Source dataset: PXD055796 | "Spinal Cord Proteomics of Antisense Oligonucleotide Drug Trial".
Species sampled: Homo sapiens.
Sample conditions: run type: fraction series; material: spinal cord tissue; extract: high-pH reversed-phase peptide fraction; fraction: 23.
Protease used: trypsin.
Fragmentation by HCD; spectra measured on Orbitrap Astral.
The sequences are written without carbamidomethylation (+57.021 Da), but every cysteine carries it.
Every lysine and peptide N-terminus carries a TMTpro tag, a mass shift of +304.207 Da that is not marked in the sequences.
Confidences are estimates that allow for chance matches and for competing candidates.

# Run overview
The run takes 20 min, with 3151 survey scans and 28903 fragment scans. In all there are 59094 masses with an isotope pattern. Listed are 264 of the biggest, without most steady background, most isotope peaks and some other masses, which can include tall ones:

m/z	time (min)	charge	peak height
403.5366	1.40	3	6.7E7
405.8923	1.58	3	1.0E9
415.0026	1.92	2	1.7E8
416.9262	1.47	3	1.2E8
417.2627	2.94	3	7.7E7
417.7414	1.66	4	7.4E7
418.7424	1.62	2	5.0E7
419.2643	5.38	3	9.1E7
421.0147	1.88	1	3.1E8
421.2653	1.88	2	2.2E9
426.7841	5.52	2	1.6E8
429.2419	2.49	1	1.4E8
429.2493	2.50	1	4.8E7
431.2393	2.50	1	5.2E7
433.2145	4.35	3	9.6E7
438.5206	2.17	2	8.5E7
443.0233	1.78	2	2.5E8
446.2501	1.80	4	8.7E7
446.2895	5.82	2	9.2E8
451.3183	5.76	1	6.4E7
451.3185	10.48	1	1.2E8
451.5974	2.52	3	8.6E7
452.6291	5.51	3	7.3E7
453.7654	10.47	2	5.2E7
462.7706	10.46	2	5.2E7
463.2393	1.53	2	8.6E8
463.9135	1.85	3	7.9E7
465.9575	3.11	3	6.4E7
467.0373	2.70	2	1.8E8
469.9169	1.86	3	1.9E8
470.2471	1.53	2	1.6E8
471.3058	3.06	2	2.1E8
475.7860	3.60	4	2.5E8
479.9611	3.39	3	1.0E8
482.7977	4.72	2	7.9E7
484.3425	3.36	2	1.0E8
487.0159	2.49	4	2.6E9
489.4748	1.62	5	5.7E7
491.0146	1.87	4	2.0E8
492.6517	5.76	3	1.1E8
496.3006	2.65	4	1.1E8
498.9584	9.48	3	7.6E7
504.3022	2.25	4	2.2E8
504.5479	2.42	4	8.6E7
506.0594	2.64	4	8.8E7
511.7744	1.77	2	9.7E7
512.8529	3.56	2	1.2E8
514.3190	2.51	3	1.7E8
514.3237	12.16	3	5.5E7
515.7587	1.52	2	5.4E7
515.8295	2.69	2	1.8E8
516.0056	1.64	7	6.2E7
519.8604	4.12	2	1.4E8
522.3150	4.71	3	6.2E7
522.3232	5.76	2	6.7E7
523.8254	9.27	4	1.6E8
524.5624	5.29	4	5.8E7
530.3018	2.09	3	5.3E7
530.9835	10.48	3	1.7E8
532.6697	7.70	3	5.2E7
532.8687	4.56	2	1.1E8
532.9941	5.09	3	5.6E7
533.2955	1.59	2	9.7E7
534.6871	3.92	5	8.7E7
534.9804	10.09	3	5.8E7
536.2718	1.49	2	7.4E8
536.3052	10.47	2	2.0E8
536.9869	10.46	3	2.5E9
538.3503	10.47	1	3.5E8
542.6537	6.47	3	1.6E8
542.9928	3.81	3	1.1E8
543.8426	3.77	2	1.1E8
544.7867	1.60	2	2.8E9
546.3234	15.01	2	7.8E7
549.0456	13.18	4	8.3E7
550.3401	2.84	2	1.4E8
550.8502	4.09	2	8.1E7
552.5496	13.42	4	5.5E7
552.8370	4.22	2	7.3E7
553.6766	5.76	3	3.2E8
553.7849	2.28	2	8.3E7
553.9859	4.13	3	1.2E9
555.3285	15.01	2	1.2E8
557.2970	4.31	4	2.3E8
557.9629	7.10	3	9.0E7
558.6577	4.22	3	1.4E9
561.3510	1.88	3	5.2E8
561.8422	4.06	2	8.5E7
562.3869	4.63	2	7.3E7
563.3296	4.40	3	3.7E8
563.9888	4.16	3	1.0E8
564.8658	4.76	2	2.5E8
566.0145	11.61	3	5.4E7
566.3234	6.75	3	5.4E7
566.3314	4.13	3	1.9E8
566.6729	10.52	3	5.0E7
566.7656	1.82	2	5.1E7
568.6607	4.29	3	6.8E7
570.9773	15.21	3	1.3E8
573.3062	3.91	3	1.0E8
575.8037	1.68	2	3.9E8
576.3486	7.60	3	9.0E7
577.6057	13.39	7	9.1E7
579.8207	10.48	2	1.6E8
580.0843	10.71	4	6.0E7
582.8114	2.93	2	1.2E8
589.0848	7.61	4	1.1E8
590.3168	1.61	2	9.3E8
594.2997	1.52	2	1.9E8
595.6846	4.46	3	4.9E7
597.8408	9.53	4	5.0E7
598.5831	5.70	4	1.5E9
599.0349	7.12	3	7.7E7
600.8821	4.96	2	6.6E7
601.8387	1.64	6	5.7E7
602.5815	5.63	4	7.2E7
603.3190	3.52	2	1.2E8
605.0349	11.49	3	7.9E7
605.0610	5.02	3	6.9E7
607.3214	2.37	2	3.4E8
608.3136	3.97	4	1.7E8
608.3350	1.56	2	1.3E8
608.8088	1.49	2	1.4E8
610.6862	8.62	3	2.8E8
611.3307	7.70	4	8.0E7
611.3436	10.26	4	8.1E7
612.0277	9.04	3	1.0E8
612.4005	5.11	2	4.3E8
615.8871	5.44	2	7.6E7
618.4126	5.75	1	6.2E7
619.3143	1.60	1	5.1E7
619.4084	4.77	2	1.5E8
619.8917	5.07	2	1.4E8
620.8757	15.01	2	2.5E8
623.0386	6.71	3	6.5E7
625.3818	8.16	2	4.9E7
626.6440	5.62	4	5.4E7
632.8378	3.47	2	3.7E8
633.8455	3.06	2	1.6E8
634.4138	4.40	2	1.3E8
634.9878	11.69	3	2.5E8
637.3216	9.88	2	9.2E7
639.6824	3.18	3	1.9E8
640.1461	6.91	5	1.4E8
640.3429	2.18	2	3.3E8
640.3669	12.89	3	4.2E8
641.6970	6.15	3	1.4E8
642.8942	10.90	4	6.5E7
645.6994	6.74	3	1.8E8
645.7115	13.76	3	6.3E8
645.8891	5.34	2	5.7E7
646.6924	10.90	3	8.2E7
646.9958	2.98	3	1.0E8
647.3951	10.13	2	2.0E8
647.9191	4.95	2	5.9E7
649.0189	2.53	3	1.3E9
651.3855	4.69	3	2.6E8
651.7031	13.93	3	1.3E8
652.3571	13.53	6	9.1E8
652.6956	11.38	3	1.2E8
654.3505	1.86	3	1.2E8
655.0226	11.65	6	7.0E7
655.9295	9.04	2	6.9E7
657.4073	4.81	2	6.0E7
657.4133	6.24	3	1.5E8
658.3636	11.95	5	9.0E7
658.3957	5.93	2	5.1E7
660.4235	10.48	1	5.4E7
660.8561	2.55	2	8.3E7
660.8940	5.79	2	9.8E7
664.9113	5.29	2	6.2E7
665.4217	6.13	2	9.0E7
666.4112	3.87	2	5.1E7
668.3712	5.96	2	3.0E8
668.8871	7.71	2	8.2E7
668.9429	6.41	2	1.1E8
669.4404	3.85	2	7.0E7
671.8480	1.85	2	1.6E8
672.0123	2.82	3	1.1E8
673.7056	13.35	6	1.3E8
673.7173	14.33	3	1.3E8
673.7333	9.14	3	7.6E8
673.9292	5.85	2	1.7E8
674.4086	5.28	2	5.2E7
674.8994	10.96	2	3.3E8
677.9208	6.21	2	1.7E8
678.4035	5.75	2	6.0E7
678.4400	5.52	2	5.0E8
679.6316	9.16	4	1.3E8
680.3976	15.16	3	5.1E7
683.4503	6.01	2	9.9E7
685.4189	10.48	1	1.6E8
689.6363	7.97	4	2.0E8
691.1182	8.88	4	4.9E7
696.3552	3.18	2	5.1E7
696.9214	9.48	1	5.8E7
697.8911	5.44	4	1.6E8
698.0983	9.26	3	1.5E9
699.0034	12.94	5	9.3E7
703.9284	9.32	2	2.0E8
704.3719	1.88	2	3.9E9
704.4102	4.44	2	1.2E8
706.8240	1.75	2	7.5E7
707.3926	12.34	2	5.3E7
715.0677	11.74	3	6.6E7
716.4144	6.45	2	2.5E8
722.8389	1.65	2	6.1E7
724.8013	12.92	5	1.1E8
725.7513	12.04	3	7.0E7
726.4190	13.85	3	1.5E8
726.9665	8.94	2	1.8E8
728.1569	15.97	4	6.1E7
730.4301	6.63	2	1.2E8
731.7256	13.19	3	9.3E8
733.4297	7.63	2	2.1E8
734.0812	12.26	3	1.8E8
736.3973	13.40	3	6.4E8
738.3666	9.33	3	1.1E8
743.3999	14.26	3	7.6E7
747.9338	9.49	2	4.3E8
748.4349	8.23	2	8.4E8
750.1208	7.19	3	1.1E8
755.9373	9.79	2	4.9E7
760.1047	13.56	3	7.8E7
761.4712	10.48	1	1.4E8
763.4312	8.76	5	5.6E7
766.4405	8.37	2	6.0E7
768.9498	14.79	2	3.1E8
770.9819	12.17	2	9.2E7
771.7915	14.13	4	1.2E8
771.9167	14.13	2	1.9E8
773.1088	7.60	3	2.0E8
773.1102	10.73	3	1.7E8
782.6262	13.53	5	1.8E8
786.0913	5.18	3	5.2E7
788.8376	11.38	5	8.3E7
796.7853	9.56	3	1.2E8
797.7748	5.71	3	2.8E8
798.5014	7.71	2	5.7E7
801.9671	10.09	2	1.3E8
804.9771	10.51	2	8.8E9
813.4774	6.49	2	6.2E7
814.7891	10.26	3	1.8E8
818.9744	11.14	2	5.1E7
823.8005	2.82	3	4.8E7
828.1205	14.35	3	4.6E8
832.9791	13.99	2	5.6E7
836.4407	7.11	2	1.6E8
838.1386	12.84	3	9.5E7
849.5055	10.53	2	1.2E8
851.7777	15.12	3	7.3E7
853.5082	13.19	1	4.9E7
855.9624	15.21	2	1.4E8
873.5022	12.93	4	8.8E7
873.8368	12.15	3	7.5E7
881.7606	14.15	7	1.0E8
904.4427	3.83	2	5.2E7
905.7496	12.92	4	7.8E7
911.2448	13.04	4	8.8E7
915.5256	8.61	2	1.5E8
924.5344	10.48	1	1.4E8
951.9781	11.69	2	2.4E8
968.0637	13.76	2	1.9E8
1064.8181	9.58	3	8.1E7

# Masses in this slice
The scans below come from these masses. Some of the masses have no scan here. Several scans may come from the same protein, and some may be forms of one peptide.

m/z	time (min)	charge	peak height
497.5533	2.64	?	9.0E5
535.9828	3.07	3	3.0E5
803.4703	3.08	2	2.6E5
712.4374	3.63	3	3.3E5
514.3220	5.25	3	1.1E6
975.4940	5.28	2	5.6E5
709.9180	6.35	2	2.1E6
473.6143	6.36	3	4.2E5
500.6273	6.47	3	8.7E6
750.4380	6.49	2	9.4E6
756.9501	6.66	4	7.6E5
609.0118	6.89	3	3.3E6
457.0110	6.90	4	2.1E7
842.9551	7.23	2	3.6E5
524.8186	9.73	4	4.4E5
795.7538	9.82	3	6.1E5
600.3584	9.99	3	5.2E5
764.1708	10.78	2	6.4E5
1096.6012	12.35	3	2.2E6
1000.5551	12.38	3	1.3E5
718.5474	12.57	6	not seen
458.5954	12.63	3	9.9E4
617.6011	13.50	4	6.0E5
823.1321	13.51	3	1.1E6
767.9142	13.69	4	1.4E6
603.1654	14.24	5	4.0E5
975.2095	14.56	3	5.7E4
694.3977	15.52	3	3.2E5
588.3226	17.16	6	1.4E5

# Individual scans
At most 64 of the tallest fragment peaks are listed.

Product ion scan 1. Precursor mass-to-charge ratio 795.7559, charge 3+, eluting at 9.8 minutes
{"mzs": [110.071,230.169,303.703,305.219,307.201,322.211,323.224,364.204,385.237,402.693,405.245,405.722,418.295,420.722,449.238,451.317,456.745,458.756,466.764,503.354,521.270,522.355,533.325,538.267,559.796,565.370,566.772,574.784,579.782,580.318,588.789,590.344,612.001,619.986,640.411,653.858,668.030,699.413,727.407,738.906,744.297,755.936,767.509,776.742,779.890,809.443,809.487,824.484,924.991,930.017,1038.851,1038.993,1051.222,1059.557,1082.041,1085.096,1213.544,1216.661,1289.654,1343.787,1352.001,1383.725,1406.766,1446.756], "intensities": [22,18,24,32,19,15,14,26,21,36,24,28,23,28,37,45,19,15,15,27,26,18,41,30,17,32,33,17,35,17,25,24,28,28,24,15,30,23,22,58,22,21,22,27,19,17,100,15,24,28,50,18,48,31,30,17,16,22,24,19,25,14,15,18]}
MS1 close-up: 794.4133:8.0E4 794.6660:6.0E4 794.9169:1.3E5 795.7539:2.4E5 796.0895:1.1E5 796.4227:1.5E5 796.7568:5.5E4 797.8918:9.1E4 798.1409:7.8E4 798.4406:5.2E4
Ion assignments:
451.317	y1 +K
565.370	y2 +N
809.487	y4 +PF
405.245	y4^2
418.295	b1 +L
533.325	b2 +D
590.344	b3 +G
727.407	b4 +H
364.204	b4^2
538.267	b7^2 +TSC
588.789	b8^2 +T
1289.654	b9 +L
405.722	b5-18^2
449.238	b6-18^2
579.782	b8-18^2
779.890	b11-18^2
699.413	a4
110.071	Imm-H
Best candidate: LDGHTSCTLWTPFNK
Est. probability: 99%
From: TBC1 domain family member 9B (TBC1D9B, Q66K14)

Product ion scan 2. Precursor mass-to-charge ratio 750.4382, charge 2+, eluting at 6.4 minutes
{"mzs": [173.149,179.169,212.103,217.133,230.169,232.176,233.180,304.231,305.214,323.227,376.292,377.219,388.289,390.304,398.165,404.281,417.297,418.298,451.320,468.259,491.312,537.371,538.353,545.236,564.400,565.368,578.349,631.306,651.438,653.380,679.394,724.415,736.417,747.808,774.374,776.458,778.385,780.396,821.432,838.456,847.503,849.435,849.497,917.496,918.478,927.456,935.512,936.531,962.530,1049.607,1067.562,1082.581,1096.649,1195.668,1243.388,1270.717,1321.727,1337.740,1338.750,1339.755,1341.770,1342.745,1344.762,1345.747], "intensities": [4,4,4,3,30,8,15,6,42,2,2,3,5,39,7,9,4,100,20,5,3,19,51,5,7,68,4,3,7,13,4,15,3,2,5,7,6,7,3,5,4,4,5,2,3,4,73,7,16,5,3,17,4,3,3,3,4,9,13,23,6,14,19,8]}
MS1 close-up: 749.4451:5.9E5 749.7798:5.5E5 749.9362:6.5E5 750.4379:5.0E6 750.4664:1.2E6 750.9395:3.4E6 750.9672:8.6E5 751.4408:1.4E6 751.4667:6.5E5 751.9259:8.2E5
Ion assignments:
451.320	y1 +K
538.353	y2 +S
653.380	y3 +D
724.415	y4 +A
838.456	y5 +N
935.512	y6 +P
468.259	y6^2
1082.581	y7 +F
418.298	b1 +L
565.368	b2 +F
776.458	b4 +PN
847.503	b5 +A
962.530	b6 +D
821.432	y5-17
917.496	y6-18
918.478	y6-17
390.304	a1
537.371	a2
212.103	int PN
398.165	int PNAD
305.214	whole tag
Best candidate: LFPNADSK
Est. probability: 99%
From: Mitogen-activated protein kinase 1 (MAPK1, P28482)
Probable second peptide in the scan: VSSTGLSLK (2+), giving b2 491.312, y2 564.400, b3 578.349, y3 651.438, b4 679.394, b5 736.417, b6 849.497, b7 936.531, y8 1096.649

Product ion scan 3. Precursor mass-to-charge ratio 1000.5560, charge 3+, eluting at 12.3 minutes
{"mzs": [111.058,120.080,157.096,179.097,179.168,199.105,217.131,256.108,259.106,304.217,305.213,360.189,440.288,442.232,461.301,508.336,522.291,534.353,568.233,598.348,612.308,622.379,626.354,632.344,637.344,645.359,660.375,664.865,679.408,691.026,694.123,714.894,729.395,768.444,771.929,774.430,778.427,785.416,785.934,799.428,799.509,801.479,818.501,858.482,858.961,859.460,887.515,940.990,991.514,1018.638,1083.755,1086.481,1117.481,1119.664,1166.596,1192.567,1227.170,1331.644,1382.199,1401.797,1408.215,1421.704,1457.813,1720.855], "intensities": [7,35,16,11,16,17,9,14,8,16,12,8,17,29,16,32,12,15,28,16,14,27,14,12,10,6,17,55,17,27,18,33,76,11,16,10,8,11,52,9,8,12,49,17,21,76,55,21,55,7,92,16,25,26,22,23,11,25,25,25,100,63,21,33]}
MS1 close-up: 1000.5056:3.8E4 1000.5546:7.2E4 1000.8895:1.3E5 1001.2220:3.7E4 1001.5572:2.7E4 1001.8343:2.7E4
Ion assignments:
508.336	y2 +GK
622.379	y3 +N
818.501	y5 +PV
1119.664	y8 +TLS
664.865	b6^2
785.934	b8^2 +EI
859.460	b9^2 +F
940.990	b10^2 +Y
991.514	b11^2 +T
801.479	y5-17
887.515	y6-18
598.348	b5-18^2
120.080	Imm-F
305.213	whole tag
Best candidate: DKPTYDEIFYTLSPVNGK
Est. probability: 99%
From: EH domain-containing protein 1 (EHD1, Q9H4M9)

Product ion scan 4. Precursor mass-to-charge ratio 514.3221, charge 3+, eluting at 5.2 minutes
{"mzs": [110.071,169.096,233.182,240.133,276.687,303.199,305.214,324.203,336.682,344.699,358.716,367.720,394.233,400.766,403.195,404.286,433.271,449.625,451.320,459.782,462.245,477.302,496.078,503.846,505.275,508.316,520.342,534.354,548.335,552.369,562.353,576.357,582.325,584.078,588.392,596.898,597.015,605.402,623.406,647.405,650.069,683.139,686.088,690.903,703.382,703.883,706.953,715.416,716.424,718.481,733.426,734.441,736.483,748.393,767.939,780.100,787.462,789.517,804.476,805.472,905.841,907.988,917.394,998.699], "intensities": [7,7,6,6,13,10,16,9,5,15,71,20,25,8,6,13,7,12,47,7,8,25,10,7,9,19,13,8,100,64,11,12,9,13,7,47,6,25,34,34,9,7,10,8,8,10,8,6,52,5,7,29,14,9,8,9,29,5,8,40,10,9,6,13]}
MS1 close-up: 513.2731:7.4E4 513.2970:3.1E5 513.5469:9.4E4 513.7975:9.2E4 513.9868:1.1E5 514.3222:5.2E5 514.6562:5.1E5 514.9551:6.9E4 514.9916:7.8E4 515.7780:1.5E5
Ion assignments:
451.320	y1 +K
552.369	y2 +T
276.687	y2^2
623.406	y3 +A
736.483	y4 +I
477.302	b2 +TA
548.335	b3 +A
647.405	b4 +V
734.441	b5 +S
805.472	b6 +A
534.354	y2-18
605.402	y3-18
303.199	y3-18^2
718.481	y4-18
789.517	y5-18
716.424	b5-18
787.462	b6-18
520.342	a3
508.316	parent-18^3
305.214	whole tag
Best candidate: TAAVSAIATK
Est. probability: 99%
From: Ketimine reductase mu-crystallin (CRYM, Q14894)

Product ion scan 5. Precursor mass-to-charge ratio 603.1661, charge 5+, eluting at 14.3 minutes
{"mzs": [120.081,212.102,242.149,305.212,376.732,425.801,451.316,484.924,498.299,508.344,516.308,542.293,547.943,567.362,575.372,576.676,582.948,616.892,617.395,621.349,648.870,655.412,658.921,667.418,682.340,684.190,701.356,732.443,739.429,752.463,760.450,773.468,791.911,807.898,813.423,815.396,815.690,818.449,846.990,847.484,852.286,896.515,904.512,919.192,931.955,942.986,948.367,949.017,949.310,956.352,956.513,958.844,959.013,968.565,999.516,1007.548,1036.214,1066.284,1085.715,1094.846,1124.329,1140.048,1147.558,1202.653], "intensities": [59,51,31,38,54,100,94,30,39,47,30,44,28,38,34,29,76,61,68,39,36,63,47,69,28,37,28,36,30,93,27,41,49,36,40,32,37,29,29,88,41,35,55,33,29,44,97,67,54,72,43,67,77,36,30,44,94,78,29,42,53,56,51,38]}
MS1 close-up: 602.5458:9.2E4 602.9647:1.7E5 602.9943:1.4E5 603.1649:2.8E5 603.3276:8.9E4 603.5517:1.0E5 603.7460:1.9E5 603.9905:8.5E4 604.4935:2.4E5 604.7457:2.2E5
Ion assignments:
451.316	y1 +K
508.344	y2 +G
655.412	y3 +F
752.463	y4 +P
376.732	y4^2
425.801	b2^2 +KL
567.362	b5^2 +PGE
616.892	b6^2 +V
667.418	b7^2 +T
846.990	b10^2 +ETE
896.515	b11^2 +V
773.468	b9-18^2
242.149	int ALG
120.081	Imm-F
305.212	whole tag
617.395	b6^2 isotope
Best candidate: KLPGEVTETEVIALGLPFGK isolated at M+1
Est. probability: 99%
From: Polypyrimidine tract-binding protein 2 (PTBP2, Q9UKA9)

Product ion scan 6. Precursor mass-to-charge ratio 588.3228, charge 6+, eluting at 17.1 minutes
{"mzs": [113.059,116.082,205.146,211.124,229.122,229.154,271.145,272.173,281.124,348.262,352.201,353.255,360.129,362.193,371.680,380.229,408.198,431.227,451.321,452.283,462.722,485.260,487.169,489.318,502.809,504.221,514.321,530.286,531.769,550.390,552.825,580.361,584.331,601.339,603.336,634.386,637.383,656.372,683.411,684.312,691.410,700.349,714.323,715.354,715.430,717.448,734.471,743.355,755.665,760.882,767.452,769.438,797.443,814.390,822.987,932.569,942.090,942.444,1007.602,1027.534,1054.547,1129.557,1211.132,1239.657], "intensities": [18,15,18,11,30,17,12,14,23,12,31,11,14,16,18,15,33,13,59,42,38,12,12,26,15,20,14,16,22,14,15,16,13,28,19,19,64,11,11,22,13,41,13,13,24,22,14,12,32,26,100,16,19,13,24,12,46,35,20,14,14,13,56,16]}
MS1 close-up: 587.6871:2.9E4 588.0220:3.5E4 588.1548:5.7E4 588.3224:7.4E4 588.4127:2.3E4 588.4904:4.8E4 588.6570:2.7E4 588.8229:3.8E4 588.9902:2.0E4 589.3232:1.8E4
Ion assignments:
451.321	y1 +K
580.361	y2 +E
637.383	y3 +G
1007.602	y7
552.825	y8^2 +P
452.283	b1 +F
743.355	b3 +MC
814.390	b4 +A
942.444	b5 +Q
932.569	y6-18
715.354	a3
Best candidate: FMCAQLPNPVLDSISIIDTPGILSGEK isolated at M+1
Est. probability: 90%
From: EH domain-containing protein 1 (EHD1, Q9H4M9)

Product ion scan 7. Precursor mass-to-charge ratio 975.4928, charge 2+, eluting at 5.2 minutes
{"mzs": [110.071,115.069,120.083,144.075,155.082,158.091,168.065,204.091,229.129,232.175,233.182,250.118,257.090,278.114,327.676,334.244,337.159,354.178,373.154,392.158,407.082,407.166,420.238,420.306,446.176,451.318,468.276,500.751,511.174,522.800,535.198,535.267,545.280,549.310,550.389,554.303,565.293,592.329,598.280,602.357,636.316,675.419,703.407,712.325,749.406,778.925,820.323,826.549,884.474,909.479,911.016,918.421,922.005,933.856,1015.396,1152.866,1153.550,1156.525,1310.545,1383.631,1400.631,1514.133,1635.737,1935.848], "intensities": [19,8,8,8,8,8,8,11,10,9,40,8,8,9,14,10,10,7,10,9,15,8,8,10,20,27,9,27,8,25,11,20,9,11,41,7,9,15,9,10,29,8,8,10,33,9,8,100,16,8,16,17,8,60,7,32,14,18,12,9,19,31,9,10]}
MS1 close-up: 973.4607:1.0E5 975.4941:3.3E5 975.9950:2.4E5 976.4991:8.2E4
Ion assignments:
451.318	y1 +K
550.389	y2 +V
909.479	y5 +DED
420.238	b1 +D
535.267	b2 +D
636.316	b3 +T
749.406	b4 +I
1156.525	b7 +YED
Best candidate: DDTIYEDEDVK
Est. probability: 99%
From: Cytochrome b-c1 complex subunit 7 (UQCRB, P14927)

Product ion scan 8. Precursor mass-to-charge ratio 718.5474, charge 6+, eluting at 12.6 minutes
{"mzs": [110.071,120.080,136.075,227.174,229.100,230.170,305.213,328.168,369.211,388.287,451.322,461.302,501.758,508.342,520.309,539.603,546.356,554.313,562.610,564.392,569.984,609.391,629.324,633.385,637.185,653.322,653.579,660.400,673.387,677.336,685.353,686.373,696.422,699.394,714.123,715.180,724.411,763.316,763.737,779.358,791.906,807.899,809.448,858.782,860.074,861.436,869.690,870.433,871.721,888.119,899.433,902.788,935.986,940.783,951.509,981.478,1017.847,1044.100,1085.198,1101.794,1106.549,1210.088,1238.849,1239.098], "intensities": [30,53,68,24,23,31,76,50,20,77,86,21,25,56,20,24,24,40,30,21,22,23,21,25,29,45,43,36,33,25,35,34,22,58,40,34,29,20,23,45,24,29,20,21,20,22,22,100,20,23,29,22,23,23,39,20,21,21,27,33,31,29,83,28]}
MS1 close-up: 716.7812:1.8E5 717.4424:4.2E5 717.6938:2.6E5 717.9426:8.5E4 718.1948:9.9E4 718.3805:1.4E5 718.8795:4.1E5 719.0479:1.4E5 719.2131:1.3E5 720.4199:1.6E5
Ion assignments:
451.322	y1 +K
508.342	y2 +G
609.391	y3 +T
696.422	y4 +S
501.758	b5^2
629.324	b8^2 +SPA
807.899	b11^2 +LED
562.610	b12^3 +A
870.433	b17^3
902.788	b18^3 +P
328.168	int PMV
369.211	int SPAL
809.448	int FDNK
110.071	Imm-H
120.080	Imm-F
136.075	Imm-Y
305.213	whole tag
Best candidate: FHEFHSPALEDADFDNKPMVLLVGQYSTGK isolated at M+1
Est. probability: 90%
From: EH domain-containing protein 1 (EHD1, Q9H4M9) (or a close relative)

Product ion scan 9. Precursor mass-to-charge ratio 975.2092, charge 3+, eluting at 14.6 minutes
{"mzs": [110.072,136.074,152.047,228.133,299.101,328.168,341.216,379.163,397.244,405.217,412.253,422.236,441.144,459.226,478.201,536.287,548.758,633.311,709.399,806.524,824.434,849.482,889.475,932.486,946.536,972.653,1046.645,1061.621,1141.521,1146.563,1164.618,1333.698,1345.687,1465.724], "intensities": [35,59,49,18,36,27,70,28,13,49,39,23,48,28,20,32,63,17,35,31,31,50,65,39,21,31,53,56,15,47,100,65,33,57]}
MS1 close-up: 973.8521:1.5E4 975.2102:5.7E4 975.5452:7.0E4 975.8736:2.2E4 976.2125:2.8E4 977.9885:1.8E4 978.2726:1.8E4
Ion assignments: none
Best candidate: not identified

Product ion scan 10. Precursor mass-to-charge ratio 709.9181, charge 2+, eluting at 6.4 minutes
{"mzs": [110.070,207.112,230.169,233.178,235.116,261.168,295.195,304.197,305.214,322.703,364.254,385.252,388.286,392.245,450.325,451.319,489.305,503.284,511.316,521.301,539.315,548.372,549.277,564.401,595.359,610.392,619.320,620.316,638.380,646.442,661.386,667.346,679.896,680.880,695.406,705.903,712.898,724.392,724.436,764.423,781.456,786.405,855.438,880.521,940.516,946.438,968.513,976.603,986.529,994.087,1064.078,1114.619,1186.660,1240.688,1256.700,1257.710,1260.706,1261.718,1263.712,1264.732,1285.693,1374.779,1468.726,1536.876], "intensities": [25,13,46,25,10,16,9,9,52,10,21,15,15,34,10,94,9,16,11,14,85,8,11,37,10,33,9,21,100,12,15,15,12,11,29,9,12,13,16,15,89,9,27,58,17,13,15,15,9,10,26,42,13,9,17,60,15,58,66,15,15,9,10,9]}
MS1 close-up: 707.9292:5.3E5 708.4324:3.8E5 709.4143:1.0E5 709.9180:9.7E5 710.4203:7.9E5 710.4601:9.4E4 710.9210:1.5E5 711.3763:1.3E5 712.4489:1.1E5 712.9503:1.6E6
Ion assignments:
451.319	y1 +K
564.401	y2 +I
724.436	y3 +C
781.456	y4 +G
880.521	y5 +V
392.245	b1 +S
539.315	b2 +F
638.380	b3 +V
695.406	b4 +G
855.438	b5 +C
968.513	b6 +I
764.423	y4-17
521.301	b2-18
364.254	a1
511.316	a2
610.392	a3
940.516	a6
305.214	whole tag
Best candidate: SFVGCIK
Est. probability: 90%
Alternatives: SFVGCLK [10%]
I/L variants: identical fragment masses.
From: Laminin subunit alpha-1 (LAMA1, P25391) (or a close relative)

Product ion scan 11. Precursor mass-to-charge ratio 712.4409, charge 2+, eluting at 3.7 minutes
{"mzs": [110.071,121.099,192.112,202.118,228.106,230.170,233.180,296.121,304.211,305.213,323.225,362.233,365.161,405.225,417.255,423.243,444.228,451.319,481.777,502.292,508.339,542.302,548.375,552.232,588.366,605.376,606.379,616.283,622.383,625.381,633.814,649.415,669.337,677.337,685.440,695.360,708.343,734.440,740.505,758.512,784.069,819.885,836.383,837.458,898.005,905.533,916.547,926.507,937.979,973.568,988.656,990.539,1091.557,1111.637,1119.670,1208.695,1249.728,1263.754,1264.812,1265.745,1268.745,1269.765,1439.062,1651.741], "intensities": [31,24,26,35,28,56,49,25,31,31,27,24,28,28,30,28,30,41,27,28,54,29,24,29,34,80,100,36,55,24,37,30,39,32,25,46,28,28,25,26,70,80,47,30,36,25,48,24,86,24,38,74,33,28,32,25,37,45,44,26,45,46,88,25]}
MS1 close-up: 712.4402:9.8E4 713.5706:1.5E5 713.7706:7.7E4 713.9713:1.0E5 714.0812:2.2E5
Ion assignments:
451.319	y1 +K
508.339	y2 +G
622.383	y3 +N
905.533	y6 +SPV
606.379	b3 +TLS
916.547	b6 +PVN
973.568	b7 +G
588.366	b3-18
305.213	whole tag
Best candidate: TLSPVNGK
Est. probability: 98%
From: EH domain-containing protein 1 (EHD1, Q9H4M9)

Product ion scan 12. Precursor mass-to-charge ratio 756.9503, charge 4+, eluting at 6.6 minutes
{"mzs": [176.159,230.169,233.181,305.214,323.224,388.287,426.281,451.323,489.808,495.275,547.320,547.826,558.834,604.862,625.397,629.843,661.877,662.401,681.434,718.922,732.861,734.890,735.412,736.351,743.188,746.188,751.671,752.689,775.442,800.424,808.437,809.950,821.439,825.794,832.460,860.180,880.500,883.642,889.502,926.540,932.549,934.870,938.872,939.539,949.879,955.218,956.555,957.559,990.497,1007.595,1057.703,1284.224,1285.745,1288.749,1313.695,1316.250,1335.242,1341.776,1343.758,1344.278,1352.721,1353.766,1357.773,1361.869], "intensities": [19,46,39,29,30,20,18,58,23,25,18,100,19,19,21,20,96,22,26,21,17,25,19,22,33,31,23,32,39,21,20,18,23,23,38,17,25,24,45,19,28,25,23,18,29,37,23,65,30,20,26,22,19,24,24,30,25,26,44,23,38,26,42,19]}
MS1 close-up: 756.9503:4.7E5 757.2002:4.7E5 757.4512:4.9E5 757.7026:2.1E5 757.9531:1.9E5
Ion assignments:
451.323	y1 +K
1361.869	y6
681.434	y6^2
426.281	b2^2 +NK
547.826	b4^2 +QD
661.877	b6^2 +LD
775.442	b8^2 +IN
832.460	b9^2 +N
939.539	b11^2 +IT
957.559	y11-17^2
880.500	b10-17^2
752.689	parent-17^4
305.214	whole tag
Best candidate: NKQDLDINNITTYKK
Est. probability: 99%
From: Calbindin (CALB1, P05937)

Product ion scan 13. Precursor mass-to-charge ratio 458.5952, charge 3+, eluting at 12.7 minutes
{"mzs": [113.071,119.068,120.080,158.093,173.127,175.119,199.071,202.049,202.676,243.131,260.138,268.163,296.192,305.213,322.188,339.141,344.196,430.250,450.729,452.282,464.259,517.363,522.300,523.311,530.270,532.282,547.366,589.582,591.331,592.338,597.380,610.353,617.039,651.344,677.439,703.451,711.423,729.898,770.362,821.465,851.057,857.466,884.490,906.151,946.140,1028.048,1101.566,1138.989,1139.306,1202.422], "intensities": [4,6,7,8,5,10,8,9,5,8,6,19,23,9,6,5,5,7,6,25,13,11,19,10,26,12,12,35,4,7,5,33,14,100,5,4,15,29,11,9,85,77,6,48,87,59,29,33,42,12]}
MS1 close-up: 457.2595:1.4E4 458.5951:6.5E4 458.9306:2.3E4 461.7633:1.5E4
Ion assignments:
175.119	y1 +R
322.188	y2 +F
522.300	y4 +SI
651.344	y5 +E
821.465	y7 +GL
452.282	b1 +F
610.353	b3 +TG
158.093	y1-17
592.338	b3-18
120.080	Imm-F
305.213	whole tag
Best candidate: FTGLESIFR
Est. probability: 99%
From: Prostaglandin reductase 3 (PTGR3, Q8N4Q0)

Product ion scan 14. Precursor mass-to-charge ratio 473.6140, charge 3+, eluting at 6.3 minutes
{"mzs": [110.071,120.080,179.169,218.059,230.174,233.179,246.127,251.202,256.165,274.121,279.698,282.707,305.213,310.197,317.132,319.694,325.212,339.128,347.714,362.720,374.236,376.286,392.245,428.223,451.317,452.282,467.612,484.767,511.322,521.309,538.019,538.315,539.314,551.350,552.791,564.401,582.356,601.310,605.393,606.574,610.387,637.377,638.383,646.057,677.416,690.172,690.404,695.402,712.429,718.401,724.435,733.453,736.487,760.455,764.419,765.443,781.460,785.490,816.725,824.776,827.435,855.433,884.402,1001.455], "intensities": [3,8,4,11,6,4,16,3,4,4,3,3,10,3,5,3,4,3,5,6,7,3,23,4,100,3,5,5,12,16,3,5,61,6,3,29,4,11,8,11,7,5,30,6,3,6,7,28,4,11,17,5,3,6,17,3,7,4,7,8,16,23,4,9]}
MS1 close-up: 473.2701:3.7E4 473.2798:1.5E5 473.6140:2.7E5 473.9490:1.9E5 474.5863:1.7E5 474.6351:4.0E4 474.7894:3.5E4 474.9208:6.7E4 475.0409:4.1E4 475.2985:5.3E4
The same neutral mass as scan 10, at another charge and at about the same time. Shared peaks include scan 10's b2, b3, b4, b5, y1, y2, y3 and y4.
Ion assignments:
451.317	y1 +K
564.401	y2 +I
282.707	y2^2
724.435	y3 +C
362.720	y3^2
781.460	y4 +G
392.245	b1 +S
539.314	b2 +F
638.383	b3 +V
695.402	b4 +G
855.433	b5 +C
764.419	y4-17
521.309	b2-18
511.322	a2
610.387	a3
827.435	a5
467.612	parent-18^3
218.059	int GC
246.127	int CI-28
274.121	int CI
120.080	Imm-F
305.213	whole tag
Best candidate: SFVGCIK
Est. probability: 90%
Alternatives: SFVGCLK [10%]
I/L variants: identical fragment masses.
From: Laminin subunit alpha-1 (LAMA1, P25391) (or a close relative)

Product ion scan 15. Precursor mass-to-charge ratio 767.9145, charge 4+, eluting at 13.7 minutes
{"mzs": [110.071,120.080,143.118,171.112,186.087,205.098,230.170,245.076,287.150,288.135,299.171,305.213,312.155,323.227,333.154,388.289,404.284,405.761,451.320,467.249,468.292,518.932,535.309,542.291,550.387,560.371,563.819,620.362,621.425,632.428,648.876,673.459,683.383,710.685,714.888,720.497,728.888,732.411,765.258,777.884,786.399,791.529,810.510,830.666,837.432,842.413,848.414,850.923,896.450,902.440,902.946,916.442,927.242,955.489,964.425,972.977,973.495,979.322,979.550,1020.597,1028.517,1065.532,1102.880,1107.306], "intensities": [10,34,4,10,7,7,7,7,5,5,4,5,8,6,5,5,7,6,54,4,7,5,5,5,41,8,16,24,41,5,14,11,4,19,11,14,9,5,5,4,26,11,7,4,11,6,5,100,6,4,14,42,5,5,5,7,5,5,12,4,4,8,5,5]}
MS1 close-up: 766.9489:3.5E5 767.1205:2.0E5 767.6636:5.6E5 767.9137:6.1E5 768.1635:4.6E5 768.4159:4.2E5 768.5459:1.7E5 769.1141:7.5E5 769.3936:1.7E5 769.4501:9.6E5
Ion assignments:
451.320	y1 +K
550.387	y2 +V
621.425	y3 +A
720.497	y4 +V
791.529	y5 +A
404.284	b1 +V
560.371	b3 +VG
673.459	b4 +I
810.510	b5 +H
405.761	b5^2
535.309	b7^2 +MQ
563.819	b8^2 +G
620.362	b9^2 +L
648.876	b10^2 +G
728.888	b11^2 +C
786.399	b12^2 +D
850.923	b13^2 +E
916.442	b14^2 +M
972.977	b15^2 +L
1065.532	b17^2 +QG
777.884	b12-17^2
842.413	b13-17^2
143.118	int GI-28
171.112	int GI
186.087	int QG
205.098	int GF
245.076	int DE
299.171	int QGL
333.154	int QGF
110.071	Imm-H
120.080	Imm-F
305.213	whole tag
Best candidate: VVGIHMQGLGCDEMLQGFAVAVK isolated at M+1
Est. probability: 99%
From: Glutathione reductase, mitochondrial (GSR, P00390)

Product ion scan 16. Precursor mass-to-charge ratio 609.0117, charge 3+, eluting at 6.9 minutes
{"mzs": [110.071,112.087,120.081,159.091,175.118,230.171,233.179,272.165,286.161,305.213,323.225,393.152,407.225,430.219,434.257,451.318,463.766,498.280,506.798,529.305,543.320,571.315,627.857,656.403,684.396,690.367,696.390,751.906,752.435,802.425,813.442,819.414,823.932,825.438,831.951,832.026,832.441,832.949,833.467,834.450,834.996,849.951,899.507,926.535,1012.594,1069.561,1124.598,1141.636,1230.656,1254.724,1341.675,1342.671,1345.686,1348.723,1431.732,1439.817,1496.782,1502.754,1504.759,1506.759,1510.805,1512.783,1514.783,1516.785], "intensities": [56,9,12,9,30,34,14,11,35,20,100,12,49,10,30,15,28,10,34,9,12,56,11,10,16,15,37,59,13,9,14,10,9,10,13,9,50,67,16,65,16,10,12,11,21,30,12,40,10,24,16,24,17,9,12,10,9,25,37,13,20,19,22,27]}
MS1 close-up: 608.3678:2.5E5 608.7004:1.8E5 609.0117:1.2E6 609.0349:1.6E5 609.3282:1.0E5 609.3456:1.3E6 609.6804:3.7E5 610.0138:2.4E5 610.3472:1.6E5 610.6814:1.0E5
Ion assignments:
175.118	y1 +R
529.305	y5
899.507	y8 +DRV
1012.594	y9 +I
506.798	y9^2
1141.636	y10 +E
571.315	y10^2
684.396	b3 +LHE
813.442	b4 +E
407.225	b4^2
926.535	b5 +I
463.766	b5^2
498.280	y9-17^2
1124.598	y10-17
696.390	b9-18^2
656.403	a3
110.071	Imm-H
112.087	Imm-R-17
305.213	whole tag
Best candidate: LHEEIDRVIGPSR
Est. probability: 90%
From: Cytochrome P450 2E1 (CYP2E1, P05181)

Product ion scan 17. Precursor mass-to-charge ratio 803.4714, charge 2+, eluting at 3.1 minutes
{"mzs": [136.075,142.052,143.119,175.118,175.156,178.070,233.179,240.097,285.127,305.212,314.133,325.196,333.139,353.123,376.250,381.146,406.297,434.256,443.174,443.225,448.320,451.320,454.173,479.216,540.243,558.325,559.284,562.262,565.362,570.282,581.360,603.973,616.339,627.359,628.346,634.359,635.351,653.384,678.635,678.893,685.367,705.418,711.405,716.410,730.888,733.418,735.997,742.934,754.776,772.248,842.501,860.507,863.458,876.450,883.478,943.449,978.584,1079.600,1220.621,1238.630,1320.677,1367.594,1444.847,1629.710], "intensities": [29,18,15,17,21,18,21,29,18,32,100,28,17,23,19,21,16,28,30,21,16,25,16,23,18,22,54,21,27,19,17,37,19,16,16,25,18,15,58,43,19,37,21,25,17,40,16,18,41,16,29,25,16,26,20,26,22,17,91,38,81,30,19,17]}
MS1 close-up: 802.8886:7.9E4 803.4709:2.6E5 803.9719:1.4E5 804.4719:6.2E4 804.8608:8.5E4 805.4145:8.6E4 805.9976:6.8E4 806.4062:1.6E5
Ion assignments:
451.320	y1 +K
565.362	y2 +N
978.584	y6
558.325	y7^2 +H
628.346	b2 +WH
860.507	y5-17
305.212	whole tag
Best candidate: WHTLQANK
Est. probability: 90%
From: Laminin subunit alpha-1 (LAMA1, P25391)

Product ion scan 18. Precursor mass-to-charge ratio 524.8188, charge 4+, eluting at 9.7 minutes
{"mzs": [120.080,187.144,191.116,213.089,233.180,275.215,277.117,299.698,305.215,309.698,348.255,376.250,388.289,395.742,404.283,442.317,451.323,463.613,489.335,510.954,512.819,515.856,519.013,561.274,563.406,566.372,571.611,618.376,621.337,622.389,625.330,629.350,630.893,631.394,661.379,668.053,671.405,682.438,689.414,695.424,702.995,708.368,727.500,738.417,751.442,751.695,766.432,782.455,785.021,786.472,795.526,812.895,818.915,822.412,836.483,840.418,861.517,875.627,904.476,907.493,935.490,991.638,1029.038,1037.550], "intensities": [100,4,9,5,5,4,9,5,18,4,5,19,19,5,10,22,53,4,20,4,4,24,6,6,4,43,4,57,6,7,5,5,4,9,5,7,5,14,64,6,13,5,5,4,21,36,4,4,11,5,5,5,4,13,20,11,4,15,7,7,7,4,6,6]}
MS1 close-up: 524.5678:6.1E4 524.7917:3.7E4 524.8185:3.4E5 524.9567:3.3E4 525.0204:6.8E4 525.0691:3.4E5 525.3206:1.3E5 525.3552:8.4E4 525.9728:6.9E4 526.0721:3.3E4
Ion assignments:
451.323	y1 +K
442.317	y2^2 +K
566.372	y4^2 +TF
630.893	y5^2 +E
376.250	b1 +A
489.335	b2 +L
618.376	b3 +E
689.414	b4 +A
836.483	b5 +F
695.424	y6-18^2
671.405	b4-18
348.255	a1
277.117	int FE
120.080	Imm-F
305.215	whole tag
Best candidate: ALEAFETFKK
Est. probability: 99%
From: Sorbitol dehydrogenase (SORD, Q00796)

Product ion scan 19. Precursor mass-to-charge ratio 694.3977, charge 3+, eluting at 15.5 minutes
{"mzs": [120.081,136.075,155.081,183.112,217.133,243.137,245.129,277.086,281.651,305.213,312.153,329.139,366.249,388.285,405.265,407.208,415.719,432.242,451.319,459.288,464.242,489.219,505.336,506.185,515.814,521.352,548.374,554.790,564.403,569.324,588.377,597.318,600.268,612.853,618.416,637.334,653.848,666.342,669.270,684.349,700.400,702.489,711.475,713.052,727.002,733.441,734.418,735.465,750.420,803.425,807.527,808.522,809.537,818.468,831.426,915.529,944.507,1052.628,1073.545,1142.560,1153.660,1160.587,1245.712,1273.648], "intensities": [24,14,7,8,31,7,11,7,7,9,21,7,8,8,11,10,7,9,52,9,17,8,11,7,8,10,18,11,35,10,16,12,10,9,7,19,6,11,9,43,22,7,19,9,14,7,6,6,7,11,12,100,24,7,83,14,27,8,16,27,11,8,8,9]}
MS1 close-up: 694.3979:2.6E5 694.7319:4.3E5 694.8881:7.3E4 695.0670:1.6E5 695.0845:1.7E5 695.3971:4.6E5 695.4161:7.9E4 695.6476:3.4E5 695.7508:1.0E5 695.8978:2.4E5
Ion assignments:
451.319	y1 +K
564.403	y2 +L
711.475	y3 +F
808.522	y4 +P
597.318	b2 +YE
684.349	b3 +S
831.426	b4 +F
944.507	b5 +I
1073.545	b6 +E
1160.587	b7 +S
1273.648	b8 +L
734.418	y10-17^2
666.342	b3-18
1142.560	b7-18
569.324	a2
803.425	a4
217.133	int PF-28
245.129	int PF
120.081	Imm-F
136.075	Imm-Y
305.213	whole tag
Best candidate: YESFIESLPFLK
Est. probability: 99%
From: cAMP-dependent protein kinase type II-beta regulatory subunit (PRKAR2B, P31323)

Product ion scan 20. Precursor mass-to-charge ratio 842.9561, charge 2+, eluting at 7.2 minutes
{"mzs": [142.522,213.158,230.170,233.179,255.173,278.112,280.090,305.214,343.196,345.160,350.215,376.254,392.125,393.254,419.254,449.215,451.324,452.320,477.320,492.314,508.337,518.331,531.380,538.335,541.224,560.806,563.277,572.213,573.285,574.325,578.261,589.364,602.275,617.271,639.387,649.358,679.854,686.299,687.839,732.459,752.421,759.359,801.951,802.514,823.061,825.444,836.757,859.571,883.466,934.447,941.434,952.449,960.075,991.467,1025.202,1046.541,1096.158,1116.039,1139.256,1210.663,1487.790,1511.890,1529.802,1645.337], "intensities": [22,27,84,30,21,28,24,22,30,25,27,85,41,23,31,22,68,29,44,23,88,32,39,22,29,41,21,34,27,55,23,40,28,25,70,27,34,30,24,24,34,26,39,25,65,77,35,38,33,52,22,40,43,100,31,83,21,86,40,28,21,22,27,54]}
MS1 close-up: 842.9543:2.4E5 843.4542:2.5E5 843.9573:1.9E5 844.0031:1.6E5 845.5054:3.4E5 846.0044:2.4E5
Ion assignments:
451.324	y1 +K
508.337	y2 +G
639.387	y3 +M
376.254	b1 +A
589.364	b3 +VN
752.421	b4 +Y
883.466	b5 +M
1046.541	b6 +Y
305.214	whole tag
Best candidate: AVNYMYMGK
Est. probability: 99%
From: Prostaglandin reductase 3 (PTGR3, Q8N4Q0)

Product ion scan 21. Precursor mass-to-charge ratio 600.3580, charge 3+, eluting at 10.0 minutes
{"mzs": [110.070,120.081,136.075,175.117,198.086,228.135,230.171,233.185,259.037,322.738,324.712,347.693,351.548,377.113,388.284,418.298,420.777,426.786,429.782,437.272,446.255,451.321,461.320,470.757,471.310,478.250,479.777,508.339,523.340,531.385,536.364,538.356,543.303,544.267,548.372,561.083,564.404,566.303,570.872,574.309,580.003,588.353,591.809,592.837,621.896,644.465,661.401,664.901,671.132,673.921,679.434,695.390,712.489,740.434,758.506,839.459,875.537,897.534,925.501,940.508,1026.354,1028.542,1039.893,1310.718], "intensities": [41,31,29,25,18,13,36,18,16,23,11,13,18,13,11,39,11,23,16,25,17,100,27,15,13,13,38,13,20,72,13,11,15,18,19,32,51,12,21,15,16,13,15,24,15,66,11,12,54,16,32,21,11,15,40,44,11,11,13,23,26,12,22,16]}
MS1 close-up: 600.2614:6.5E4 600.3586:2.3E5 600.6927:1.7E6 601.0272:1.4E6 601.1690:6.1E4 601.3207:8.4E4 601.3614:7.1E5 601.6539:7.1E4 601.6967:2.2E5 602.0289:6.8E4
Ion assignments:
451.321	y1 +K
564.404	y2 +L
679.434	y3 +D
839.459	y4 +C
940.508	y5 +T
470.757	y5^2
418.298	b1 +L
531.385	b2 +L
644.465	b3 +L
758.506	b4 +N
377.113	int TCD
Best candidate: LLLNTTCDLK
Est. probability: 50%
Alternatives: LLINTTCDLK [50%]
I/L variants: identical fragment masses.
From: Mitogen-activated protein kinase 1 (MAPK1, P28482) (or a close relative)

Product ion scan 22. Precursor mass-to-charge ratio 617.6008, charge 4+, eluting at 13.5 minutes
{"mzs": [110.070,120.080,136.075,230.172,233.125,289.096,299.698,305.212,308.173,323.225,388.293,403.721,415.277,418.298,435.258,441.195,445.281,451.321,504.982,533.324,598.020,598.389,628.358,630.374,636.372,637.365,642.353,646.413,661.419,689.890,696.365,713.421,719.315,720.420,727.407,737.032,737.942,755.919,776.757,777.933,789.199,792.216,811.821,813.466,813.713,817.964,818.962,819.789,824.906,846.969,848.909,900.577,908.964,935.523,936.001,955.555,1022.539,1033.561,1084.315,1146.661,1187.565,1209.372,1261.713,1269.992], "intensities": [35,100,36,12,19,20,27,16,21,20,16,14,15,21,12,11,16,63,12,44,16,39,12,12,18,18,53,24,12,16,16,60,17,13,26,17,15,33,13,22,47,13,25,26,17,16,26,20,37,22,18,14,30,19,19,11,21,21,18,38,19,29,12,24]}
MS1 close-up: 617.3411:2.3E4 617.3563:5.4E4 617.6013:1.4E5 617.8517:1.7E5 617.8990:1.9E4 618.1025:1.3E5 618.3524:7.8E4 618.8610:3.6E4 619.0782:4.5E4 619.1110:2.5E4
Ion assignments:
451.321	y1 +K
598.389	y2 +F
299.698	y2^2
713.421	y3 +D
533.324	b2 +EV
646.413	b3 +I
1033.561	b6 +CQV
1146.661	b7 +L
642.353	b8^2 +H
727.407	b10^2 +LG
777.933	b11^2 +T
935.523	b14^2 +VTD
689.890	b9-18^2
818.962	b12-17^2
289.096	int CQ
308.173	int HLG
110.070	Imm-H
120.080	Imm-F
305.212	whole tag
Best candidate: EVICQVLHLGTVTDFK
Est. probability: 99%
From: OX-2 membrane glycoprotein (CD200, P41217)

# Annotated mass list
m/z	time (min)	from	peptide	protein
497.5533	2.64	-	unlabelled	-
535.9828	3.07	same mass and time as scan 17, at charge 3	WHTLQANK	LAMA1
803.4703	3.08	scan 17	WHTLQANK	LAMA1
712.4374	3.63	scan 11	TLSPVNGK	EHD1
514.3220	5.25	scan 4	TAAVSAIATK	CRYM
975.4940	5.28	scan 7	DDTIYEDEDVK	UQCRB
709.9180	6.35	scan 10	SFVGCIK	LAMA1 (or a close relative)
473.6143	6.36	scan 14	SFVGCIK	LAMA1 (or a close relative)
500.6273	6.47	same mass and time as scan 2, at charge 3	LFPNADSK	MAPK1
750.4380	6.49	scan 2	LFPNADSK	MAPK1
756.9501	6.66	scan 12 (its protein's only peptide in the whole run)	NKQDLDINNITTYKK	CALB1 (rests on one peptide)
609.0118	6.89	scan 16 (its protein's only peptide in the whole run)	LHEEIDRVIGPSR	CYP2E1 (rests on one peptide)
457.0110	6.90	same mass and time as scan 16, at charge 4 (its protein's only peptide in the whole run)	LHEEIDRVIGPSR	CYP2E1 (rests on one peptide)
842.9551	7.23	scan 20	AVNYMYMGK	PTGR3
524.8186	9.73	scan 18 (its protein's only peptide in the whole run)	ALEAFETFKK	SORD (rests on one peptide)
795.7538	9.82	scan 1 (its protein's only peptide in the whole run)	LDGHTSCTLWTPFNK	TBC1D9B (rests on one peptide)
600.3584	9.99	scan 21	LLLNTTCDLK (I or L uncertain)	MAPK1 (or a close relative)
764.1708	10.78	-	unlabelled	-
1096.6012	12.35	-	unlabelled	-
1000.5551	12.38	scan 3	DKPTYDEIFYTLSPVNGK	EHD1
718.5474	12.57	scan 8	FHEFHSPALEDADFDNKPMVLLVGQYSTGK isolated at M+1	EHD1 (or a close relative)
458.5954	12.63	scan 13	FTGLESIFR	PTGR3
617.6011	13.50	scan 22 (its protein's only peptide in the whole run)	EVICQVLHLGTVTDFK	CD200 (rests on one peptide)
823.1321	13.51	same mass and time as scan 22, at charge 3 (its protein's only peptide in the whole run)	EVICQVLHLGTVTDFK	CD200 (rests on one peptide)
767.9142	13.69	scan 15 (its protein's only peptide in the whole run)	VVGIHMQGLGCDEMLQGFAVAVK isolated at M+1	GSR (rests on one peptide)
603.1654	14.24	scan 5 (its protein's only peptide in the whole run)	KLPGEVTETEVIALGLPFGK isolated at M+1	PTBP2 (rests on one peptide)
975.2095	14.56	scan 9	unlabelled	-
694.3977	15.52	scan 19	YESFIESLPFLK	PRKAR2B
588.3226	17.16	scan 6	FMCAQLPNPVLDSISIIDTPGILSGEK isolated at M+1	EHD1

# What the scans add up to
- Scans 2 and 21: 2 peptides of Mitogen-activated protein kinase 1 (MAPK1, P28482). These scans cover residues 155-164 and 278-285 of its 360 residues. 1 of the peptides could also come from a close relative.
- Scans 3, 6, 8 and 11: 4 peptides of EH domain-containing protein 1 (EHD1, Q9H4M9). These scans cover residues 42-71, 136-162 and 444-461 of its 534 residues. 1 of the peptides could also come from a close relative.
- Scans 10, 14 and 17: 2 peptides of Laminin subunit alpha-1 (LAMA1, P25391). These scans cover residues 2453-2459 and 2977-2984 of its 3075 residues. 1 of the peptides could also come from a close relative.
- Scans 13 and 20: 2 peptides of Prostaglandin reductase 3 (PTGR3, Q8N4Q0). These scans cover residues 343-360 of its 377 residues.